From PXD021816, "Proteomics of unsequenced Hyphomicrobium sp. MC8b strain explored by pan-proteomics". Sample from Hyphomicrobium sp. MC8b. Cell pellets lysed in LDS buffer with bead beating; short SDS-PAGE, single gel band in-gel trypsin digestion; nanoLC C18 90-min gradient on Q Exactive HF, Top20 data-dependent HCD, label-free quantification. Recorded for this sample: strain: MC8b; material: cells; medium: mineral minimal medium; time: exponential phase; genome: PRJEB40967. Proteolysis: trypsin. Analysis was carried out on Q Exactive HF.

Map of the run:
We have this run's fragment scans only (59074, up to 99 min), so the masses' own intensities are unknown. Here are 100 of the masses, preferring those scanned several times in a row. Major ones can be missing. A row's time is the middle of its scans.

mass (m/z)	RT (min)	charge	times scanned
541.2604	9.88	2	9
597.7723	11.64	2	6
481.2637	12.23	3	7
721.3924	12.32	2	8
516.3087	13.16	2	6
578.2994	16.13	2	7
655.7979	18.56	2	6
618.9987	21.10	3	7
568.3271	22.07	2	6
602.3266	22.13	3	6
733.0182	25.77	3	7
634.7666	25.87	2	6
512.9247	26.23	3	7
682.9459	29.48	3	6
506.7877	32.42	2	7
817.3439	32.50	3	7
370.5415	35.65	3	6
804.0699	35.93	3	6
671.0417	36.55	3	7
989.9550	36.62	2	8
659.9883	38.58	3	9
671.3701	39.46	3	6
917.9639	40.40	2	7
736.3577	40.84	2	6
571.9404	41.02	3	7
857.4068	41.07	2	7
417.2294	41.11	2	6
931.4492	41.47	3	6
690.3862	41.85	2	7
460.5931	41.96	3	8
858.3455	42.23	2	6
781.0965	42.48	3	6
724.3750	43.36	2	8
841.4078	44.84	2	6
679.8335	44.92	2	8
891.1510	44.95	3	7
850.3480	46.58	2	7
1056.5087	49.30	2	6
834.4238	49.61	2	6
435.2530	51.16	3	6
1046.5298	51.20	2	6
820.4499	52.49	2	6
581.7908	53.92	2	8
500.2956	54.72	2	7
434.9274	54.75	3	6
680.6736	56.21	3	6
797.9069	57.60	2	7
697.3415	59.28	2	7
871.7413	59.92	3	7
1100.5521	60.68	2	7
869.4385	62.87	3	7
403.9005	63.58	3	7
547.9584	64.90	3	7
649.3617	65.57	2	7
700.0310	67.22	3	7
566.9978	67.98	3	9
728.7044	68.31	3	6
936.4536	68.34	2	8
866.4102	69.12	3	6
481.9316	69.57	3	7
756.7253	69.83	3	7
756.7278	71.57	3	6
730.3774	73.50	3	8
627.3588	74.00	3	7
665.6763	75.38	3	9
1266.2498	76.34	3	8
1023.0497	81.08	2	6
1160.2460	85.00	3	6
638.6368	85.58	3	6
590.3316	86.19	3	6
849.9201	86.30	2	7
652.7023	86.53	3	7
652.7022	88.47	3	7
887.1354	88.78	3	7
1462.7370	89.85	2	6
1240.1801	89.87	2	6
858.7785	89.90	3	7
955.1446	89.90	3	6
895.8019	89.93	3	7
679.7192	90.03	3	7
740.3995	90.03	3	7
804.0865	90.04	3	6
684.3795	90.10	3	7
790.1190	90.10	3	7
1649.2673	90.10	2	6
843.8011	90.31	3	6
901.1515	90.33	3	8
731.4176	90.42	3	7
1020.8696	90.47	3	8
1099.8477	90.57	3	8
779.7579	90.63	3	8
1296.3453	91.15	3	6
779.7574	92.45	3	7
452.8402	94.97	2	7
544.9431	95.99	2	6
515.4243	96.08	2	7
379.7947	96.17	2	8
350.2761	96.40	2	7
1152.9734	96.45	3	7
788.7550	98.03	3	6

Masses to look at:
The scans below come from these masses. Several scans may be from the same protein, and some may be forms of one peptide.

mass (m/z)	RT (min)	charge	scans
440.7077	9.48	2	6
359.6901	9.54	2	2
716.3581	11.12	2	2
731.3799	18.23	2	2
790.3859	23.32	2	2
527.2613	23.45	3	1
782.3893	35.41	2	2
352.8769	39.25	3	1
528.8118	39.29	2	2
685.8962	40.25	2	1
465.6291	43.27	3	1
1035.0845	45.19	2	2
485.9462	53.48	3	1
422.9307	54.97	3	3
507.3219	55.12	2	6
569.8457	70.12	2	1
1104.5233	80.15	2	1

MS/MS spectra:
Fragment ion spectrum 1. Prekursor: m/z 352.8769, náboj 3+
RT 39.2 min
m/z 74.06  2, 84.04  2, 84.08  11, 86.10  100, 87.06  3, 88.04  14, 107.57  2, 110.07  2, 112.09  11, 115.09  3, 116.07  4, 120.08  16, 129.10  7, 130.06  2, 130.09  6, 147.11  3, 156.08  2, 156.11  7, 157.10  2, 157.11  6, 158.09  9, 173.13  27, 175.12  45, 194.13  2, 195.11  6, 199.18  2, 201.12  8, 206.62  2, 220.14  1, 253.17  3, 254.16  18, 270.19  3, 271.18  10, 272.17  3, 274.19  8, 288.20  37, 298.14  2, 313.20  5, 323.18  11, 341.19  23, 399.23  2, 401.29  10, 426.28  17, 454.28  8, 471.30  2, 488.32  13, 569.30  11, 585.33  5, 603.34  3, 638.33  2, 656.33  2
Fragment assignments:
* 175.12 = y1 +R
* 288.20 = y2 +I
* 401.29 = y3 +I
* 488.32 = y4 +S
* 603.34 = y5 +D
* 254.16 = b2 +RP
* 341.19 = b3 +S
* 454.28 = b4 +L
* 569.30 = b5 +D
* 656.33 = b6 +S
* 157.11 = y1-H2O
* 158.09 = y1-NH3
* 270.19 = y2-H2O
* 271.18 = y2-NH3
* 585.33 = y5-H2O
* 323.18 = b3-H2O
* 638.33 = b6-H2O
* 313.20 = a3
* 426.28 = a4
* 173.13 = SL-CO internal
* 201.12 = SL internal
* 86.10 = Imm-L/I
* 88.04 = Imm-D
* 112.09 = Imm-R-NH3
Candidates:
* RPSLDSIIR	0.99
From: Cyclopropane-fatty-acyl-phospholipid synthase (SAMN04488557_4119, A0A1I7NWW7, Hyphomicrobium facile)

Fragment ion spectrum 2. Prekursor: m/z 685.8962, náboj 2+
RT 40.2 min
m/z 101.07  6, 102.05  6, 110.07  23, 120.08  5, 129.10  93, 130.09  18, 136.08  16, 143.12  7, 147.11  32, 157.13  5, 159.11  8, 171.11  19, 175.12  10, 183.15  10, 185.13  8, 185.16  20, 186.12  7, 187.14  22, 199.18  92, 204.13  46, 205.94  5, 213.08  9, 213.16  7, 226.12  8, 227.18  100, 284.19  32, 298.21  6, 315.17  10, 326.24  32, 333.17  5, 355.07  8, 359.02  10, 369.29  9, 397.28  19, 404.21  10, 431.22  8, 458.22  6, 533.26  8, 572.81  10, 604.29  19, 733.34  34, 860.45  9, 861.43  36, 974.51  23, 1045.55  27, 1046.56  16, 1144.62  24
Fragment assignments:
* 147.11 = y1 +K
* 204.13 = y2 +G
* 333.17 = y3 +Q[+0.9840]
* 404.21 = y4 +A
* 533.26 = y5 +E
* 604.29 = y6 +A
* 733.34 = y7 +E
* 861.43 = y8 +K
* 431.22 = y8²⁺
* 974.51 = y9 +L
* 1045.55 = y10 +A
* 1144.62 = y11 +V
* 572.81 = y11²⁺
* 227.18 = b2 +IL
* 326.24 = b3 +V
* 397.28 = b4 +A
* 129.10 = y1-H2O
* 130.09 = y1-NH3
* 186.12 = y2-H2O
* 315.17 = y3-H2O
* 199.18 = a2
* 369.29 = a4
* 143.12 = VA-CO internal
* 157.13 = AL-CO internal
* 171.11 = VA internal
* 185.13 = AL internal
* 185.16 = LV-CO internal
* 213.16 = LV internal
* 284.19 = LVA internal
* 458.22 = KEAE internal
* 102.05 = Imm-E
Candidates:
* ILVALKEAEAQ[+0.9840]GK	0.99
From: Beta-methylmalyl-CoA/L-malyl-CoA lyase (SAMN04488557_3113, A0A1I7NRV7, Hyphomicrobium facile)

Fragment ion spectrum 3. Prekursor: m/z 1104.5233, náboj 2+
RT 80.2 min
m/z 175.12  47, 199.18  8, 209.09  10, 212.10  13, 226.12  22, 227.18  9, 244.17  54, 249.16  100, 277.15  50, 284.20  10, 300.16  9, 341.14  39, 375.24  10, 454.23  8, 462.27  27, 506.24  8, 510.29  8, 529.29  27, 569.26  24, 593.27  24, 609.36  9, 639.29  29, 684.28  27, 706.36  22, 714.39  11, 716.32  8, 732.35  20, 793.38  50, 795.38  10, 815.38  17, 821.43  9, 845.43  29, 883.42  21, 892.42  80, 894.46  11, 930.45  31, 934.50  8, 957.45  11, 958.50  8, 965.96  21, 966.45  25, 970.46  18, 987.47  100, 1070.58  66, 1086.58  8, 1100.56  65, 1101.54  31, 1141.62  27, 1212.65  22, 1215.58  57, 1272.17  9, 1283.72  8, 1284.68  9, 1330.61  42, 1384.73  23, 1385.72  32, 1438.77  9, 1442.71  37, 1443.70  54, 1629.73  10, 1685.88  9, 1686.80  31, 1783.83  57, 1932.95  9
Fragment assignments:
* 175.12 = y1 +R
* 593.27 = y5
* 706.36 = y6 +I
* 793.38 = y7 +S
* 930.45 = y8 +H
* 987.47 = y9 +G
* 1100.56 = y10 +I
* 1215.58 = y11 +D
* 1330.61 = y12 +D
* 1443.70 = y13 +L
* 1629.73 = y15 +GE
* 815.38 = y15²⁺
* 1686.80 = y16 +G
* 1783.83 = y17 +P
* 892.42 = y17²⁺
* 965.96 = y18²⁺ +F
* 277.15 = b2 +YI
* 970.46 = y9-NH3
* 883.42 = y17-H2O²⁺
* 957.45 = y18-NH3²⁺
* 249.16 = a2
* 212.10 = PGG internal
* 341.14 = PGGE internal
* 569.26 = PGGELD internal
Candidates:
* YIFPGGELDDIGHSIAAM[+15.9949]ER via the M+1 peak	0.99
From: Cyclopropane-fatty-acyl-phospholipid synthase (SAMN04488557_4119, A0A1I7NWW7, Hyphomicrobium facile)

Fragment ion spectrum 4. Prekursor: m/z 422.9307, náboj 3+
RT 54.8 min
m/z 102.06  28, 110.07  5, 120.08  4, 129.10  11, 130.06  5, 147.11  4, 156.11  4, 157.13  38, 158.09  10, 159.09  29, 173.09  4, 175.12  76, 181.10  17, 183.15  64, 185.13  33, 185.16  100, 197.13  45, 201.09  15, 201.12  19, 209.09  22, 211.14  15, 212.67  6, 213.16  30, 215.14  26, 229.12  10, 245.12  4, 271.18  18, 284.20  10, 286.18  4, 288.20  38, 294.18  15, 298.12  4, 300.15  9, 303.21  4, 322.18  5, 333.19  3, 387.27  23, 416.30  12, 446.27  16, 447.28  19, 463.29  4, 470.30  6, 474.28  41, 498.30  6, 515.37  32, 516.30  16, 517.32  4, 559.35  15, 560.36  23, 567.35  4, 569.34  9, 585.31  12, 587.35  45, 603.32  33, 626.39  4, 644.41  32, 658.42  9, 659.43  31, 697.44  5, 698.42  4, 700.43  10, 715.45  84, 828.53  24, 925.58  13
Fragment assignments:
* 147.11 = y1 +K
* 303.21 = y2 +R
* 416.30 = y3 +L
* 515.37 = y4 +V
* 644.41 = y5 +E
* 715.45 = y6 +A
* 828.53 = y7 +I
* 925.58 = y8 +P
* 463.29 = y8²⁺
* 213.16 = b2 +LV
* 129.10 = y1-H2O
* 286.18 = y2-NH3
* 626.39 = y5-H2O
* 697.44 = y6-H2O
* 698.42 = y6-NH3
* 185.16 = a2
* 300.15 = AEV internal
* 498.30 = EVLR internal
* 102.06 = Imm-E
Candidates:
* LVEPIAEVLRK	0.99
From: Anthranilate phosphoribosyltransferase (trpD, A0A1I7NWD1, Hyphomicrobium facile)
Further peaks fit a co-eluting peptide: ALVLALSR, 2+, precursor 421.78. Ions: y1 175.12, b2 185.13, b3 284.20, y4 446.27, y5 559.35, y6 658.42

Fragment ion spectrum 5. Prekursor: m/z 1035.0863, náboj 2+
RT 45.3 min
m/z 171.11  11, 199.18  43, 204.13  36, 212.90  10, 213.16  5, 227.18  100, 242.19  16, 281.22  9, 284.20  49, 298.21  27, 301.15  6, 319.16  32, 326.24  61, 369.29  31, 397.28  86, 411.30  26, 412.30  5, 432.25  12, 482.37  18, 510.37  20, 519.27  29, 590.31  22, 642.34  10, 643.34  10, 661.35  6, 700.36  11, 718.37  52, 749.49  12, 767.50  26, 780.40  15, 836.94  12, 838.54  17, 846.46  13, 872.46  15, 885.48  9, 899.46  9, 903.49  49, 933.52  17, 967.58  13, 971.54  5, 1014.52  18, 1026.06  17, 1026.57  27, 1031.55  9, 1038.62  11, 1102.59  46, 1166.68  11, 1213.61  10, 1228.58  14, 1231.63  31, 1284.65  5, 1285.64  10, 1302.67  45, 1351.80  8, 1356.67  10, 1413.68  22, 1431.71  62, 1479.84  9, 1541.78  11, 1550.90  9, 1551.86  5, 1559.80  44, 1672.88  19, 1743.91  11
Relative to scan 2, this peptide measures about 698.38 Da heavier. Shared peaks include scan 2's b2, b3, b4 and y2. Moved by the same mass: scan 2's y3 to 1031.55 (y11 here), y4 to 1102.59 (y12 here), y5 to 1231.63 (y13 here), y6 to 1302.67 (y14 here), y7 to 1431.71 (y15 here).
Fragment assignments:
* 204.13 = y2 +GK
* 319.16 = y3 +D
* 432.25 = y4 +L
* 519.27 = y5 +S
* 590.31 = y6 +A
* 661.35 = y7 +A
* 718.37 = y8 +G
* 846.46 = y9 +K
* 903.49 = y10 +G
* 1031.55 = y11 +Q
* 1102.59 = y12 +A
* 1231.63 = y13 +E
* 1302.67 = y14 +A
* 1431.71 = y15 +E
* 1559.80 = y16 +K
* 780.40 = y16²⁺
* 1672.88 = y17 +L
* 836.94 = y17²⁺
* 1743.91 = y18 +A
* 872.46 = y18²⁺
* 227.18 = b2 +IL
* 326.24 = b3 +V
* 397.28 = b4 +A
* 510.37 = b5 +L
* 767.50 = b7 +KE
* 838.54 = b8 +A
* 967.58 = b9 +E
* 1038.62 = b10 +A
* 1166.68 = b11 +Q
* 1351.80 = b13 +GK
* 1479.84 = b15 +GA
* 1550.90 = b16 +A
* 933.52 = b19²⁺ +SLD
* 301.15 = y3-H2O
* 643.34 = y7-H2O
* 700.36 = y8-H2O
* 885.48 = y10-H2O
* 1014.52 = y11-NH3
* 1213.61 = y13-H2O
* 1284.65 = y14-H2O
* 1285.64 = y14-NH3
* 1413.68 = y15-H2O
* 1541.78 = y16-H2O
* 749.49 = b7-H2O
* 199.18 = a2
* 369.29 = a4
* 482.37 = a5
* 1026.06 = p-H2O²⁺
* 1026.57 = p-NH3²⁺
* 171.11 = VA internal
* 213.16 = LV internal
* 242.19 = LK internal
* 284.20 = LVA internal
Candidates:
* ILVALKEAEAQGKGAASLDGK	0.99
From: Beta-methylmalyl-CoA/L-malyl-CoA lyase (SAMN04488557_3113, A0A1I7NRV7, Hyphomicrobium facile)

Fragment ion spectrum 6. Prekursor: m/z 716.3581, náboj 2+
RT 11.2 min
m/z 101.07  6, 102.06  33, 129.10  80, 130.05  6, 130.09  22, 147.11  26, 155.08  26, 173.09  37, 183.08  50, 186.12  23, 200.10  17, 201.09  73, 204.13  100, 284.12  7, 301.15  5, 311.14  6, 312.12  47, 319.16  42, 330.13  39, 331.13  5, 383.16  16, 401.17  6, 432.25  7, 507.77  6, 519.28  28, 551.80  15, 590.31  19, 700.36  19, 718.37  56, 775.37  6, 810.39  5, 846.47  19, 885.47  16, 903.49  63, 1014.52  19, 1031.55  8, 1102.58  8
Against scan 5, the neutral mass is about 637.46 Da lighter. The peaks in common include that scan's y4, y5, y6, y8, y9, y10, y11 and y12. Shifted by that mass: that scan's b8 to 201.09 (b2 here), b9 to 330.13 (b3 here), b10 to 401.17 (b4 here).
Fragment assignments:
* 147.11 = y1 +K
* 204.13 = y2 +G
* 319.16 = y3 +D
* 432.25 = y4 +L
* 519.28 = y5 +S
* 590.31 = y6 +A
* 718.37 = y8 +GA
* 846.47 = y9 +K
* 903.49 = y10 +G
* 1031.55 = y11 +Q
* 1102.58 = y12 +A
* 551.80 = y12²⁺
* 201.09 = b2 +EA
* 330.13 = b3 +E
* 401.17 = b4 +A
* 129.10 = y1-H2O
* 130.09 = y1-NH3
* 186.12 = y2-H2O
* 301.15 = y3-H2O
* 700.36 = y8-H2O
* 885.47 = y10-H2O
* 1014.52 = y11-NH3
* 507.77 = y11-NH3²⁺
* 183.08 = b2-H2O
* 312.12 = b3-H2O
* 383.16 = b4-H2O
* 102.06 = a1
* 173.09 = a2
* 200.10 = AQ internal
* 101.07 = Imm-Q
Candidates:
* EAEAQGKGAASLDGK	0.99
From: Beta-methylmalyl-CoA/L-malyl-CoA lyase (SAMN04488557_3113, A0A1I7NRV7, Hyphomicrobium facile)

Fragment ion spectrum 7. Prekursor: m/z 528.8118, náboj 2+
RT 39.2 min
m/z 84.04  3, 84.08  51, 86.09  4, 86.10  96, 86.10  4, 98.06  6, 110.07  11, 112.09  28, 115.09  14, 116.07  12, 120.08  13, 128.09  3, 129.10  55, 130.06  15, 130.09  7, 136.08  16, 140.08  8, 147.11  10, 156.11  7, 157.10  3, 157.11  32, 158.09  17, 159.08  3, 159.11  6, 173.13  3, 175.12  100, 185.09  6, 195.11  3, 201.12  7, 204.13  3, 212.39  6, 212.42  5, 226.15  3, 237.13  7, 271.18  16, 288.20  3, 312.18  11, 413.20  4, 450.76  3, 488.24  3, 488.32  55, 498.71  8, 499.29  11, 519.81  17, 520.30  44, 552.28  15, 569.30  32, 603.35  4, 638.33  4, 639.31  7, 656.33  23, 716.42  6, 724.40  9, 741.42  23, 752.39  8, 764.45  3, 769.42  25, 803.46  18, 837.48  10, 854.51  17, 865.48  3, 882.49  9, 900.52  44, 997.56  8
Same neutral mass as scan 1, in a different charge state and at about the same time. The peaks in common include that scan's b5, b6, y1, y2, y4 and y5.
Fragment assignments:
* 175.12 = y1 +R
* 288.20 = y2 +I
* 488.32 = y4 +SI
* 603.35 = y5 +D
* 716.42 = y6 +L
* 803.46 = y7 +S
* 900.52 = y8 +P
* 450.76 = y8²⁺
* 569.30 = b5
* 656.33 = b6 +S
* 769.42 = b7 +I
* 882.49 = b8 +I
* 157.11 = y1-H2O
* 158.09 = y1-NH3
* 271.18 = y2-NH3
* 237.13 = b2-NH3
* 552.28 = b5-NH3
* 638.33 = b6-H2O
* 639.31 = b6-NH3
* 752.39 = b7-NH3
* 865.48 = b8-NH3
* 741.42 = a7
* 854.51 = a8
* 519.81 = p-H2O²⁺
* 520.30 = p-NH3²⁺
* 157.10 = PS-CO internal
* 173.13 = SL-CO internal
* 185.09 = PS internal
* 201.12 = SL internal
* 413.20 = PSLD internal
* 86.10 = Imm-L/I
* 112.09 = Imm-R-NH3
Candidates:
* RPSLDSIIR	0.99
From: Cyclopropane-fatty-acyl-phospholipid synthase (SAMN04488557_4119, A0A1I7NWW7, Hyphomicrobium facile)

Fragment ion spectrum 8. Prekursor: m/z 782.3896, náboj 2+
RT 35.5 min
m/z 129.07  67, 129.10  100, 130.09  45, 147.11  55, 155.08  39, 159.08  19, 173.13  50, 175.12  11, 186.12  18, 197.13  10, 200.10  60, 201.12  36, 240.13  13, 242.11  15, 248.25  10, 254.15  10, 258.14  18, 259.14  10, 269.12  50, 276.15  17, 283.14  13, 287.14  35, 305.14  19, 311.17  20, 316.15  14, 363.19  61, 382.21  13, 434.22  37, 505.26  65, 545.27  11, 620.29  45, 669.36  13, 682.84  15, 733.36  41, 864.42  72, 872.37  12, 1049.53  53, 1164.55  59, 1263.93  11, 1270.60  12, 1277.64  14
Fragment assignments:
* 147.11 = y1 +K
* 276.15 = y2 +E
* 363.19 = y3 +S
* 434.22 = y4 +A
* 505.26 = y5 +A
* 620.29 = y6 +D
* 733.36 = y7 +I
* 864.42 = y8 +M
* 1049.53 = y10 +GK
* 1164.55 = y11 +D
* 1277.64 = y12 +L
* 682.84 = y13²⁺ +S
* 129.07 = b2 +GA
* 200.10 = b3 +A
* 287.14 = b4 +S
* 129.10 = y1-H2O
* 130.09 = y1-NH3
* 258.14 = y2-H2O
* 269.12 = b4-H2O
* 382.21 = b5-H2O
* 1270.60 = b14-H2O
* 259.14 = a4
* 159.08 = AS internal
* 173.13 = SL-CO internal
* 186.12 = GK internal
* 201.12 = SL internal
* 316.15 = SLD internal
Candidates:
* GAASLDGKMIDAASEK	0.99
From: Beta-methylmalyl-CoA/L-malyl-CoA lyase (SAMN04488557_3113, A0A1I7NRV7, Hyphomicrobium facile)

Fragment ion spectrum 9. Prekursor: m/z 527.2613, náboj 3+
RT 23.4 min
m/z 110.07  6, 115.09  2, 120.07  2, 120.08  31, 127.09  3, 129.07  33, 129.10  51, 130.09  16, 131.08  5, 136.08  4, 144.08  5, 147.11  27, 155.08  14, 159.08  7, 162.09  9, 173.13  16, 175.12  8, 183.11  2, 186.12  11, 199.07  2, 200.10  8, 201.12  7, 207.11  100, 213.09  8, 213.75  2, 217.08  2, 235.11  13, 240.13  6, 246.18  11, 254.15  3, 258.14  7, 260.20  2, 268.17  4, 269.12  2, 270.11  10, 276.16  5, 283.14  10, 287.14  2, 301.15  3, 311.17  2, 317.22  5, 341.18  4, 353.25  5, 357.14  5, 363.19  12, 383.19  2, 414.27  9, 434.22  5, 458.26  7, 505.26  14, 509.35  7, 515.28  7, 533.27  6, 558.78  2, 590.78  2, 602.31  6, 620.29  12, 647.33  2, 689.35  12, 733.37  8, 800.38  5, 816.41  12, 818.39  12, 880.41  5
Relative to scan 8, the neutral mass is about 16.00 Da heavier. The peaks in common include that scan's b4, y1, y2, y3, y4, y5, y6 and y7. Moved by the same mass: that scan's y8 to 880.41.
Fragment assignments:
* 147.11 = y1 +K
* 276.16 = y2 +E
* 363.19 = y3 +S
* 434.22 = y4 +A
* 505.26 = y5 +A
* 620.29 = y6 +D
* 733.37 = y7 +I
* 880.41 = y8 +M[+15.9949]
* 533.27 = y10²⁺ +GK
* 590.78 = y11²⁺ +D
* 647.33 = y12²⁺ +L
* 129.07 = b2 +GA
* 200.10 = b3 +A
* 287.14 = b4 +S
* 129.10 = y1-H2O
* 130.09 = y1-NH3
* 258.14 = y2-H2O
* 816.41 = y8-CH4SO
* 558.78 = y11-CH4SO²⁺
* 269.12 = b4-H2O
* 301.15 = DGK internal
Candidates:
* GAASLDGKM[+15.9949]IDAASEK	0.99
From: Beta-methylmalyl-CoA/L-malyl-CoA lyase (SAMN04488557_3113, A0A1I7NRV7, Hyphomicrobium facile)
Further peaks fit a co-eluting peptide: SFESSGPDVK, 2+, precursor 526.75. Ions: b2 235.11, y2 246.18, y4 458.26, y6 602.31, y7 689.35, y8 818.39

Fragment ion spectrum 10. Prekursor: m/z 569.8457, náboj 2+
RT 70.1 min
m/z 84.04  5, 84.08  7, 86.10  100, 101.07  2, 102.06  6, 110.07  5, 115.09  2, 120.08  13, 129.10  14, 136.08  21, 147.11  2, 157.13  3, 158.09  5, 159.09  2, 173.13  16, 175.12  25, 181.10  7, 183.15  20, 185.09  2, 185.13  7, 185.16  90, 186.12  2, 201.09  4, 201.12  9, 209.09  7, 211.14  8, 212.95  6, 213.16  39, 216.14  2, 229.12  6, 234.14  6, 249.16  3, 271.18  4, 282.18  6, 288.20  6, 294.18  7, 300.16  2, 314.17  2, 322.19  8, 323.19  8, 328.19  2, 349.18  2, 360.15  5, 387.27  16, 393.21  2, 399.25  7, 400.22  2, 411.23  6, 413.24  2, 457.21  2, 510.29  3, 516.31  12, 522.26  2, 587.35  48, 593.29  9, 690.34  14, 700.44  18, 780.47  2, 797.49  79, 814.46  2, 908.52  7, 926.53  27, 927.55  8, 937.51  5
Against scan 4, the neutral mass is about 128.09 Da lighter. Recurring here: scan 4's b2. Moved by the same mass: that scan's y2 to 175.12 (y1 here), y3 to 288.20 (y2 here), y4 to 387.27 (y3 here), y5 to 516.31 (y4 here), y6 to 587.35 (y5 here).
Fragment assignments:
* 175.12 = y1 +R
* 288.20 = y2 +L
* 387.27 = y3 +V
* 516.31 = y4 +E
* 587.35 = y5 +A
* 294.18 = y5²⁺
* 700.44 = y6 +I
* 797.49 = y7 +P
* 399.25 = y7²⁺
* 926.53 = y8 +E
* 213.16 = b2 +LV
* 158.09 = y1-NH3
* 271.18 = y2-NH3
* 780.47 = y7-NH3
* 908.52 = y8-H2O
* 185.16 = a2
* 157.13 = IA-CO internal
* 183.15 = PI-CO internal
* 185.13 = IA internal
* 201.09 = AE internal
* 201.12 = VE-CO internal
* 211.14 = PI internal
* 229.12 = VE internal
* 282.18 = PIA internal
* 300.16 = AEV internal
* 314.17 = IAE internal
* 411.23 = EPIA internal
* 510.29 = PIAEV internal
* 84.04 = Imm-E-H2O
* 86.10 = Imm-L/I
* 102.06 = Imm-E
Candidates:
* LVEPIAEVLR	0.99
From: Anthranilate phosphoribosyltransferase (trpD, A0A1I7NWD1, Hyphomicrobium facile)

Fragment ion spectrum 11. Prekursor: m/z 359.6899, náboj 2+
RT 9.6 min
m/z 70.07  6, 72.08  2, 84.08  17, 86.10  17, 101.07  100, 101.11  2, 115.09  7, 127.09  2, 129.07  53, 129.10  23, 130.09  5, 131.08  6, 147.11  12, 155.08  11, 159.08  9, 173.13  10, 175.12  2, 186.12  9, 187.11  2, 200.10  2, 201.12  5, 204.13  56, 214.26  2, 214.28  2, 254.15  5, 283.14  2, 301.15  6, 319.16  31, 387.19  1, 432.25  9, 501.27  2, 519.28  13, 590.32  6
Compared with scan 6, this peptide measures about 713.34 Da lighter. Shared peaks include scan 6's y1, y2, y3, y4, y5 and y6.
Fragment assignments:
* 147.11 = y1 +K
* 204.13 = y2 +G
* 319.16 = y3 +D
* 432.25 = y4 +L
* 519.28 = y5 +S
* 590.32 = y6 +A
* 129.07 = b2 +GA
* 200.10 = b3 +A
* 129.10 = y1-H2O
* 130.09 = y1-NH3
* 186.12 = y2-H2O
* 187.11 = y2-NH3
* 301.15 = y3-H2O
* 501.27 = y5-H2O
* 101.07 = a2
* 131.08 = AS-CO internal
* 159.08 = AS internal
* 173.13 = SL-CO internal
* 201.12 = SL internal
* 387.19 = ASLD internal
* 84.08 = Imm-K-NH3
* 86.10 = Imm-L/I
* 101.11 = Imm-K
Candidates:
* GAASLDGK	0.99
From: Beta-methylmalyl-CoA/L-malyl-CoA lyase (SAMN04488557_3113, A0A1I7NRV7, Hyphomicrobium facile)

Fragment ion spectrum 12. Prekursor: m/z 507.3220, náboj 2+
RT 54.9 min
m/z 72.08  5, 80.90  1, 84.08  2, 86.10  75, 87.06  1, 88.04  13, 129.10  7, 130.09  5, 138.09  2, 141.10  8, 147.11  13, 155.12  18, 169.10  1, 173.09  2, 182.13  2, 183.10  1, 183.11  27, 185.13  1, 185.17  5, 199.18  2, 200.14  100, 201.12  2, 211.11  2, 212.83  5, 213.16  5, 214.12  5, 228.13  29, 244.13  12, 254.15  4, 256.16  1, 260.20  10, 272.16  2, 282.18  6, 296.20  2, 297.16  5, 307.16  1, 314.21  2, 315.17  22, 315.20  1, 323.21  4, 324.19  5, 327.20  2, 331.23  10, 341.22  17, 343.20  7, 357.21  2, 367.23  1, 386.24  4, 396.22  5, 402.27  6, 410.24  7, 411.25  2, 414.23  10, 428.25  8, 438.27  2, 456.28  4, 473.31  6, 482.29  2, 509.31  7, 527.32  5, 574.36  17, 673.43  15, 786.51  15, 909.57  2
Fragment assignments:
* 147.11 = y1 +K
* 260.20 = y2 +I
* 331.23 = y3 +A
* 402.27 = y4 +A
* 473.31 = y5 +A
* 574.36 = y6 +T
* 673.43 = y7 +V
* 786.51 = y8 +L
* 228.13 = b2 +NL
* 341.22 = b3 +L
* 129.10 = y1-H2O
* 130.09 = y1-NH3
* 314.21 = y3-NH3
* 456.28 = y5-NH3
* 211.11 = b2-NH3
* 323.21 = b3-H2O
* 324.19 = b3-NH3
* 87.06 = a1
* 200.14 = a2
* 173.09 = TA internal
* 183.11 = VT-H2O internal
* 185.13 = AI internal
* 185.17 = LV-CO internal
* 201.12 = VT internal
* 213.16 = LV internal
* 214.12 = AAA internal
* 244.13 = TAA internal
* 254.15 = VTA-H2O internal
* 256.16 = AAI internal
* 272.16 = VTA internal
* 315.17 = TAAA internal
* 327.20 = AAAI internal
* 343.20 = VTAA internal
* 72.08 = Imm-V
* 84.08 = Imm-K-NH3
* 86.10 = Imm-L/I
Candidates:
* NLLVTAAAIK	0.99
From: Beta-methylmalyl-CoA/L-malyl-CoA lyase (SAMN04488557_3113, A0A1I7NRV7, Hyphomicrobium facile)

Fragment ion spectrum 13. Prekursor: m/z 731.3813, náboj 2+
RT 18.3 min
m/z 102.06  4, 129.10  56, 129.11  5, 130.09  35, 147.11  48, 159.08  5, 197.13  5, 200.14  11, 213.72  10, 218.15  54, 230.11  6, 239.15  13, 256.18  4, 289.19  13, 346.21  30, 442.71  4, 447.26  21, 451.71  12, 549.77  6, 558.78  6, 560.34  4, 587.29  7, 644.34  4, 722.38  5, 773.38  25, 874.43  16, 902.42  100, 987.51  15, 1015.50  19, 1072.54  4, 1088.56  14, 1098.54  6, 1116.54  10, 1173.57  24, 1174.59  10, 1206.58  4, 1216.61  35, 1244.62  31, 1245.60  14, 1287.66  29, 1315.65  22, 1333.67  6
Fragment assignments:
* 147.11 = y1 +K
* 218.15 = y2 +A
* 289.19 = y3 +A
* 346.21 = y4 +G
* 447.26 = y5 +T
* 560.34 = y6 +I
* 1206.58 = y12
* 256.18 = b2 +VR
* 644.34 = b6
* 773.38 = b7 +E
* 902.42 = b8 +E
* 451.71 = b8²⁺
* 1015.50 = b9 +I
* 558.78 = b10²⁺ +T
* 1173.57 = b11 +G
* 587.29 = b11²⁺
* 1244.62 = b12 +A
* 1315.65 = b13 +A
* 129.10 = y1-H2O
* 130.09 = y1-NH3
* 200.14 = y2-H2O
* 239.15 = b2-NH3
* 442.71 = b8-H2O²⁺
* 1098.54 = b10-H2O
* 549.77 = b10-H2O²⁺
* 874.43 = a8
* 987.51 = a9
* 1216.61 = a12
* 1287.66 = a13
* 722.38 = p-H2O²⁺
* 159.08 = TG internal
* 230.11 = TGA internal
* 102.06 = Imm-E
* 129.11 = Imm-R
Candidates:
* VRGETTEEITGAAK	0.99
From: Anthranilate phosphoribosyltransferase (trpD, A0A1I7NWD1, Hyphomicrobium facile)

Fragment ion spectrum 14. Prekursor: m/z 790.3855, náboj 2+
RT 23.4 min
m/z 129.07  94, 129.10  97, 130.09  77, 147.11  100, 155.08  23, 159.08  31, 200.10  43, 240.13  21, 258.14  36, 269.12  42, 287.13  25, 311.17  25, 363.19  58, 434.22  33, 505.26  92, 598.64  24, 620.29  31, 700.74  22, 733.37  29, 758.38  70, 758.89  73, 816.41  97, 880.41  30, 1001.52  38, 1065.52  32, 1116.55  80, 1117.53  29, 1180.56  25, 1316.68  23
Same neutral mass as scan 9, in a different charge state and at about the same time. Recurring here: that scan's b4, y1, y3, y4, y5, y6, y7 and y8.
Fragment assignments:
* 147.11 = y1 +K
* 363.19 = y3 +SE
* 434.22 = y4 +A
* 505.26 = y5 +A
* 620.29 = y6 +D
* 733.37 = y7 +I
* 880.41 = y8 +M[+15.9949]
* 1065.52 = y10 +GK
* 1180.56 = y11 +D
* 129.07 = b2 +GA
* 200.10 = b3 +A
* 287.13 = b4 +S
* 129.10 = y1-H2O
* 130.09 = y1-NH3
* 258.14 = y2-H2O
* 816.41 = y8-CH4SO
* 1001.52 = y10-CH4SO
* 1116.55 = y11-CH4SO
* 1316.68 = y13-CH4SO
* 269.12 = b4-H2O
* 758.38 = p-CH4SO²⁺
* 159.08 = AS internal
* 758.89 = p-CH4SO²⁺+i
Candidates:
* GAASLDGKM[+15.9949]IDAASEK	0.99
From: Beta-methylmalyl-CoA/L-malyl-CoA lyase (SAMN04488557_3113, A0A1I7NRV7, Hyphomicrobium facile)

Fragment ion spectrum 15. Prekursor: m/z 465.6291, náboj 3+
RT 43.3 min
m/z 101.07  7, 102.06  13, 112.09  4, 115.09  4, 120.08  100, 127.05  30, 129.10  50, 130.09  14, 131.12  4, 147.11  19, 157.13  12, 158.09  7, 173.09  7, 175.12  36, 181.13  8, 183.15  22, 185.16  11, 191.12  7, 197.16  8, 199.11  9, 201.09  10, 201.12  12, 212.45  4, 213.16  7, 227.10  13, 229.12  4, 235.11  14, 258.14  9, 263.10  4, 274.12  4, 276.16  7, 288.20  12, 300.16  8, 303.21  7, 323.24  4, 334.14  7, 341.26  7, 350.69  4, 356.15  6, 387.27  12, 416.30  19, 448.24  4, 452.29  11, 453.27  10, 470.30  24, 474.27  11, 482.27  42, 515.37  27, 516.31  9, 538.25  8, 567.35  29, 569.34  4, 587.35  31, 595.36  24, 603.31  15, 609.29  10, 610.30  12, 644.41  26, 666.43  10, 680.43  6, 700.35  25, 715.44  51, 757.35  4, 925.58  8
Compared with scan 4, the neutral mass is about 128.10 Da heavier. Shared peaks include scan 4's y1, y2, y3, y4, y5, y6 and y8. Shifted by that mass: that scan's b2 to 341.26 (b3 here).
Fragment assignments:
* 147.11 = y1 +K
* 303.21 = y2 +R
* 416.30 = y3 +L
* 515.37 = y4 +V
* 644.41 = y5 +E
* 715.44 = y6 +A
* 925.58 = y8 +PI
* 341.26 = b3 +KLV
* 470.30 = b4 +E
* 567.35 = b5 +P
* 680.43 = b6 +I
* 129.10 = y1-H2O
* 130.09 = y1-NH3
* 323.24 = b3-H2O
* 452.29 = b4-H2O
* 453.27 = b4-NH3
* 300.16 = AEV internal
* 102.06 = Imm-E
* 112.09 = Imm-R-NH3
Candidates:
* KLVEPIAEVLRK	0.99
From: Anthranilate phosphoribosyltransferase (trpD, A0A1I7NWD1, Hyphomicrobium facile)
Further peaks fit a co-eluting peptide: RVPELVPEEVAR, 3+, precursor 465.27. Ions: y1 175.12, y4 474.27, b4 482.27, b5 595.36, y5 603.31

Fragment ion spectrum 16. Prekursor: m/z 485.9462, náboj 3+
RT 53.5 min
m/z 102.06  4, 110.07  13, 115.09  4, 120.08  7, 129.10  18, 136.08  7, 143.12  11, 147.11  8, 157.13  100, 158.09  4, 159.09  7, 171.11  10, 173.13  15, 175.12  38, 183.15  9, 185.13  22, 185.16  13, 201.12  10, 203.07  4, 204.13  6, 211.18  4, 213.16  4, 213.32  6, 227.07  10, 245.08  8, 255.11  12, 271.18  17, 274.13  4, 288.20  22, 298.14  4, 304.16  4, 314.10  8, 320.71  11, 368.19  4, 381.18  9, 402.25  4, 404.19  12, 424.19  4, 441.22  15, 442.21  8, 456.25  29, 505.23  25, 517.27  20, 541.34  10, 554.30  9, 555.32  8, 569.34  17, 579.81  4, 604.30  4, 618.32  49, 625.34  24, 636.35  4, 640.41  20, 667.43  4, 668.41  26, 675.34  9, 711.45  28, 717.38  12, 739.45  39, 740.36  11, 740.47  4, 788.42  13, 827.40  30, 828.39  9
Fragment assignments:
* 517.27 = y4
* 618.32 = y5 +T
* 717.38 = y6 +V
* 788.42 = y7 +A
* 636.35 = y11²⁺
* 185.13 = b2 +AL
* 456.25 = b4 +DR
* 569.34 = b5 +L
* 668.41 = b6 +V
* 739.45 = b7 +A
* 157.13 = a2
* 541.34 = a5
* 640.41 = a6
* 711.45 = a7
* 102.06 = Imm-E
Candidates:
* ALDRLVAVTNERV	0.99
From: Anthranilate phosphoribosyltransferase (trpD, A0A1I7NWD1, Hyphomicrobium facile)

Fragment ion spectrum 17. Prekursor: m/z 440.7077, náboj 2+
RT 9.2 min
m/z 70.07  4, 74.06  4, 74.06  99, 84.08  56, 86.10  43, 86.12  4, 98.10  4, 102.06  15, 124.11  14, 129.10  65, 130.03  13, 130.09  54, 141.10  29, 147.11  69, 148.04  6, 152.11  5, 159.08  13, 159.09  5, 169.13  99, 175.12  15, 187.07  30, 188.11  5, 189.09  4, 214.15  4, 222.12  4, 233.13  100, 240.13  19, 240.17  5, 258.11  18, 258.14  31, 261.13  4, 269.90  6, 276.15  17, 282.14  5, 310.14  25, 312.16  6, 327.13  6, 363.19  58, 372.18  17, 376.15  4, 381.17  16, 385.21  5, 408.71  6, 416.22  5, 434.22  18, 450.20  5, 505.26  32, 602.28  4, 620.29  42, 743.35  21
Compared with scan 14, this peptide measures about 699.36 Da lighter. Shared peaks include that scan's y1, y3, y4, y5 and y6.
Fragment assignments:
* 147.11 = y1 +K
* 276.15 = y2 +E
* 363.19 = y3 +S
* 434.22 = y4 +A
* 505.26 = y5 +A
* 620.29 = y6 +D
* 261.13 = b2 +M[+15.9949]I
* 376.15 = b3 +D
* 129.10 = y1-H2O
* 130.09 = y1-NH3
* 258.14 = y2-H2O
* 602.28 = y6-H2O
* 312.16 = b3-CH4SO
* 233.13 = a2
* 408.71 = p-CH4SO²⁺
* 159.08 = AS internal
* 187.07 = DA internal
* 258.11 = DAA internal
* 84.08 = Imm-K-NH3
* 86.10 = Imm-L/I
* 102.06 = Imm-E
Candidates:
* M[+15.9949]IDAASEK	0.99
From: Beta-methylmalyl-CoA/L-malyl-CoA lyase (SAMN04488557_3113, A0A1I7NRV7, Hyphomicrobium facile)

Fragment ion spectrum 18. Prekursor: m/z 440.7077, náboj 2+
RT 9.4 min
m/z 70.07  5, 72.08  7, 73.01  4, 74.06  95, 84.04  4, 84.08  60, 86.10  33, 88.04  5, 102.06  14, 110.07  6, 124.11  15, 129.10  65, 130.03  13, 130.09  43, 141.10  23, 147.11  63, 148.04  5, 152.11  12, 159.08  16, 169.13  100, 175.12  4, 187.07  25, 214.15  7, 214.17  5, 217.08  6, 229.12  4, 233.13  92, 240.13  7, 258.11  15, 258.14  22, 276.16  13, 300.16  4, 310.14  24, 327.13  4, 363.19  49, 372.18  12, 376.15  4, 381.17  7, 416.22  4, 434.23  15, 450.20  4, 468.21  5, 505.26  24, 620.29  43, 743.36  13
Same precursor as scan 17 and at about the same time. Recurring here: scan 17's b3, y1, y2, y3, y4, y5 and y6.
Fragment assignments:
* 147.11 = y1 +K
* 276.16 = y2 +E
* 363.19 = y3 +S
* 434.23 = y4 +A
* 505.26 = y5 +A
* 620.29 = y6 +D
* 376.15 = b3 +M[+15.9949]ID
* 129.10 = y1-H2O
* 130.09 = y1-NH3
* 258.14 = y2-H2O
* 416.22 = y4-H2O
* 233.13 = a2
* 159.08 = AS internal
* 187.07 = DA internal
* 217.08 = SE internal
* 229.12 = ID internal
* 258.11 = DAA internal
* 300.16 = IDA internal
* 84.04 = Imm-E-H2O
* 84.08 = Imm-K-NH3
* 86.10 = Imm-L/I
* 88.04 = Imm-D
* 102.06 = Imm-E
Candidates:
* M[+15.9949]IDAASEK	0.99
From: Beta-methylmalyl-CoA/L-malyl-CoA lyase (SAMN04488557_3113, A0A1I7NRV7, Hyphomicrobium facile)

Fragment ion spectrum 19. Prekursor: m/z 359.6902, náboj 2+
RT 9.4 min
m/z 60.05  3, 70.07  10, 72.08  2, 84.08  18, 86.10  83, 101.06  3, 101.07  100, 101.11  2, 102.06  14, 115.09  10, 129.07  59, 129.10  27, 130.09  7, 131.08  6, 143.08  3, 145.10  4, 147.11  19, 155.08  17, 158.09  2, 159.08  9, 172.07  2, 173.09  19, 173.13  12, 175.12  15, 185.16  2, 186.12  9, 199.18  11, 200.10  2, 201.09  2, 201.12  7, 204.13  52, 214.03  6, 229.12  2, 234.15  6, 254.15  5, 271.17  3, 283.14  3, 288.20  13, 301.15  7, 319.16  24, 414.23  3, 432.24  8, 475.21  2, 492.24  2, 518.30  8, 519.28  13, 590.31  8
The same precursor as scan 11 and at about the same time. Recurring here: scan 11's b2, b3, y1, y2, y3, y4, y5 and y6.
Fragment assignments:
* 147.11 = y1 +K
* 204.13 = y2 +G
* 319.16 = y3 +D
* 432.24 = y4 +L
* 519.28 = y5 +S
* 590.31 = y6 +A
* 129.07 = b2 +GA
* 200.10 = b3 +A
* 129.10 = y1-H2O
* 130.09 = y1-NH3
* 186.12 = y2-H2O
* 301.15 = y3-H2O
* 414.23 = y4-H2O
* 101.07 = a2
* 115.09 = AA-CO internal
* 131.08 = AS-CO internal
* 143.08 = AA internal
* 159.08 = AS internal
* 173.13 = SL-CO internal
* 201.12 = SL internal
* 229.12 = LD internal
* 60.05 = Imm-S
* 84.08 = Imm-K-NH3
* 86.10 = Imm-L/I
* 101.11 = Imm-K
Candidates:
* GAASLDGK	0.99
From: Beta-methylmalyl-CoA/L-malyl-CoA lyase (SAMN04488557_3113, A0A1I7NRV7, Hyphomicrobium facile)

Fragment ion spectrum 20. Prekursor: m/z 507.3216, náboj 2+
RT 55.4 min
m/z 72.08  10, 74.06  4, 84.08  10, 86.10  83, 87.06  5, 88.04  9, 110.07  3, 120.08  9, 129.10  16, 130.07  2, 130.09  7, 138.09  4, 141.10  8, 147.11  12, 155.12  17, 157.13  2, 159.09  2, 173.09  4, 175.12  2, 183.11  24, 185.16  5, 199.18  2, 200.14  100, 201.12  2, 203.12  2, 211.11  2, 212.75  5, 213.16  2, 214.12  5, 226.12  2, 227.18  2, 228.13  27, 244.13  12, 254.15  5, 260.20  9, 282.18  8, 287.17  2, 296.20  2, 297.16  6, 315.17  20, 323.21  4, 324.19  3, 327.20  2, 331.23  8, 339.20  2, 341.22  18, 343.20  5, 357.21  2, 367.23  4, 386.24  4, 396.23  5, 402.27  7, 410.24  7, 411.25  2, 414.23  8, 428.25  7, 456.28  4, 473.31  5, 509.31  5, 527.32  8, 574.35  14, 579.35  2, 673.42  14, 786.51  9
Same precursor as scan 12. The peaks in common include scan 12's y1, y2, y3, y4, y5, y6, y7 and y8.
Fragment assignments:
* 147.11 = y1 +K
* 260.20 = y2 +I
* 331.23 = y3 +A
* 402.27 = y4 +A
* 473.31 = y5 +A
* 574.35 = y6 +T
* 673.42 = y7 +V
* 786.51 = y8 +L
* 228.13 = b2 +NL
* 341.22 = b3 +L
* 129.10 = y1-H2O
* 130.09 = y1-NH3
* 456.28 = y5-NH3
* 211.11 = b2-NH3
* 323.21 = b3-H2O
* 324.19 = b3-NH3
* 87.06 = a1
* 200.14 = a2
* 173.09 = TA internal
* 183.11 = VT-H2O internal
* 185.16 = LV-CO internal
* 199.18 = LL-CO internal
* 201.12 = VT internal
* 213.16 = LV internal
* 214.12 = AAA internal
* 226.12 = TAA-H2O internal
* 227.18 = LL internal
* 244.13 = TAA internal
* 315.17 = TAAA internal
* 327.20 = AAAI internal
* 343.20 = VTAA internal
* 72.08 = Imm-V
* 74.06 = Imm-T
* 84.08 = Imm-K-NH3
* 86.10 = Imm-L/I
Candidates:
* NLLVTAAAIK	0.99
From: Beta-methylmalyl-CoA/L-malyl-CoA lyase (SAMN04488557_3113, A0A1I7NRV7, Hyphomicrobium facile)

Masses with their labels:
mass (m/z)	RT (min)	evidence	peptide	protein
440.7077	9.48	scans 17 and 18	M[+15.9949]IDAASEK	Beta-methylmalyl-CoA/L-malyl-CoA lyase (A0A1I7NRV7)
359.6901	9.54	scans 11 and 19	GAASLDGK	Beta-methylmalyl-CoA/L-malyl-CoA lyase (A0A1I7NRV7)
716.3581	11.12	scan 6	EAEAQGKGAASLDGK	Beta-methylmalyl-CoA/L-malyl-CoA lyase (A0A1I7NRV7)
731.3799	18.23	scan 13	VRGETTEEITGAAK	trpD
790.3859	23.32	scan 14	GAASLDGKM[+15.9949]IDAASEK	Beta-methylmalyl-CoA/L-malyl-CoA lyase (A0A1I7NRV7)
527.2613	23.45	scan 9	GAASLDGKM[+15.9949]IDAASEK	Beta-methylmalyl-CoA/L-malyl-CoA lyase (A0A1I7NRV7)
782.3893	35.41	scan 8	GAASLDGKMIDAASEK	Beta-methylmalyl-CoA/L-malyl-CoA lyase (A0A1I7NRV7)
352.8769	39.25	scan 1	RPSLDSIIR	Cyclopropane-fatty-acyl-phospholipid synthase (A0A1I7NWW7)
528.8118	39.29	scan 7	RPSLDSIIR	Cyclopropane-fatty-acyl-phospholipid synthase (A0A1I7NWW7)
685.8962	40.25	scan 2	ILVALKEAEAQ[+0.9840]GK	Beta-methylmalyl-CoA/L-malyl-CoA lyase (A0A1I7NRV7)
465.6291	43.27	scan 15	KLVEPIAEVLRK	trpD
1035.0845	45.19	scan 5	ILVALKEAEAQGKGAASLDGK	Beta-methylmalyl-CoA/L-malyl-CoA lyase (A0A1I7NRV7)
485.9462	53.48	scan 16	ALDRLVAVTNERV	trpD
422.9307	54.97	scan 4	LVEPIAEVLRK	trpD
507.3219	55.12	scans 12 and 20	NLLVTAAAIK	Beta-methylmalyl-CoA/L-malyl-CoA lyase (A0A1I7NRV7)
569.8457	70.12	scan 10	LVEPIAEVLR	trpD
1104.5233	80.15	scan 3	YIFPGGELDDIGHSIAAM[+15.9949]ER via the M+1 peak	Cyclopropane-fatty-acyl-phospholipid synthase (A0A1I7NWW7)

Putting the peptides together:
- Scans 1, 3 and 7: 2 peptides of Cyclopropane-fatty-acyl-phospholipid synthase (SAMN04488557_4119, A0A1I7NWW7, Hyphomicrobium facile). These scans cover residues 63-71 and 333-352 of its 439 residues.
- Scans 2, 5, 6, 8, 9, 11, 12, 14, 17, 18, 19 and 20: 7 peptides of Beta-methylmalyl-CoA/L-malyl-CoA lyase (SAMN04488557_3113, A0A1I7NRV7, Hyphomicrobium facile). These scans cover residues 269-297 and 301-310 of its 318 residues.
- Scans 4, 10, 13, 15 and 16: 5 peptides of Anthranilate phosphoribosyltransferase (trpD, A0A1I7NWD1, Hyphomicrobium facile). These scans cover residues 58-71, 209-220 and 337-349 of its 349 residues.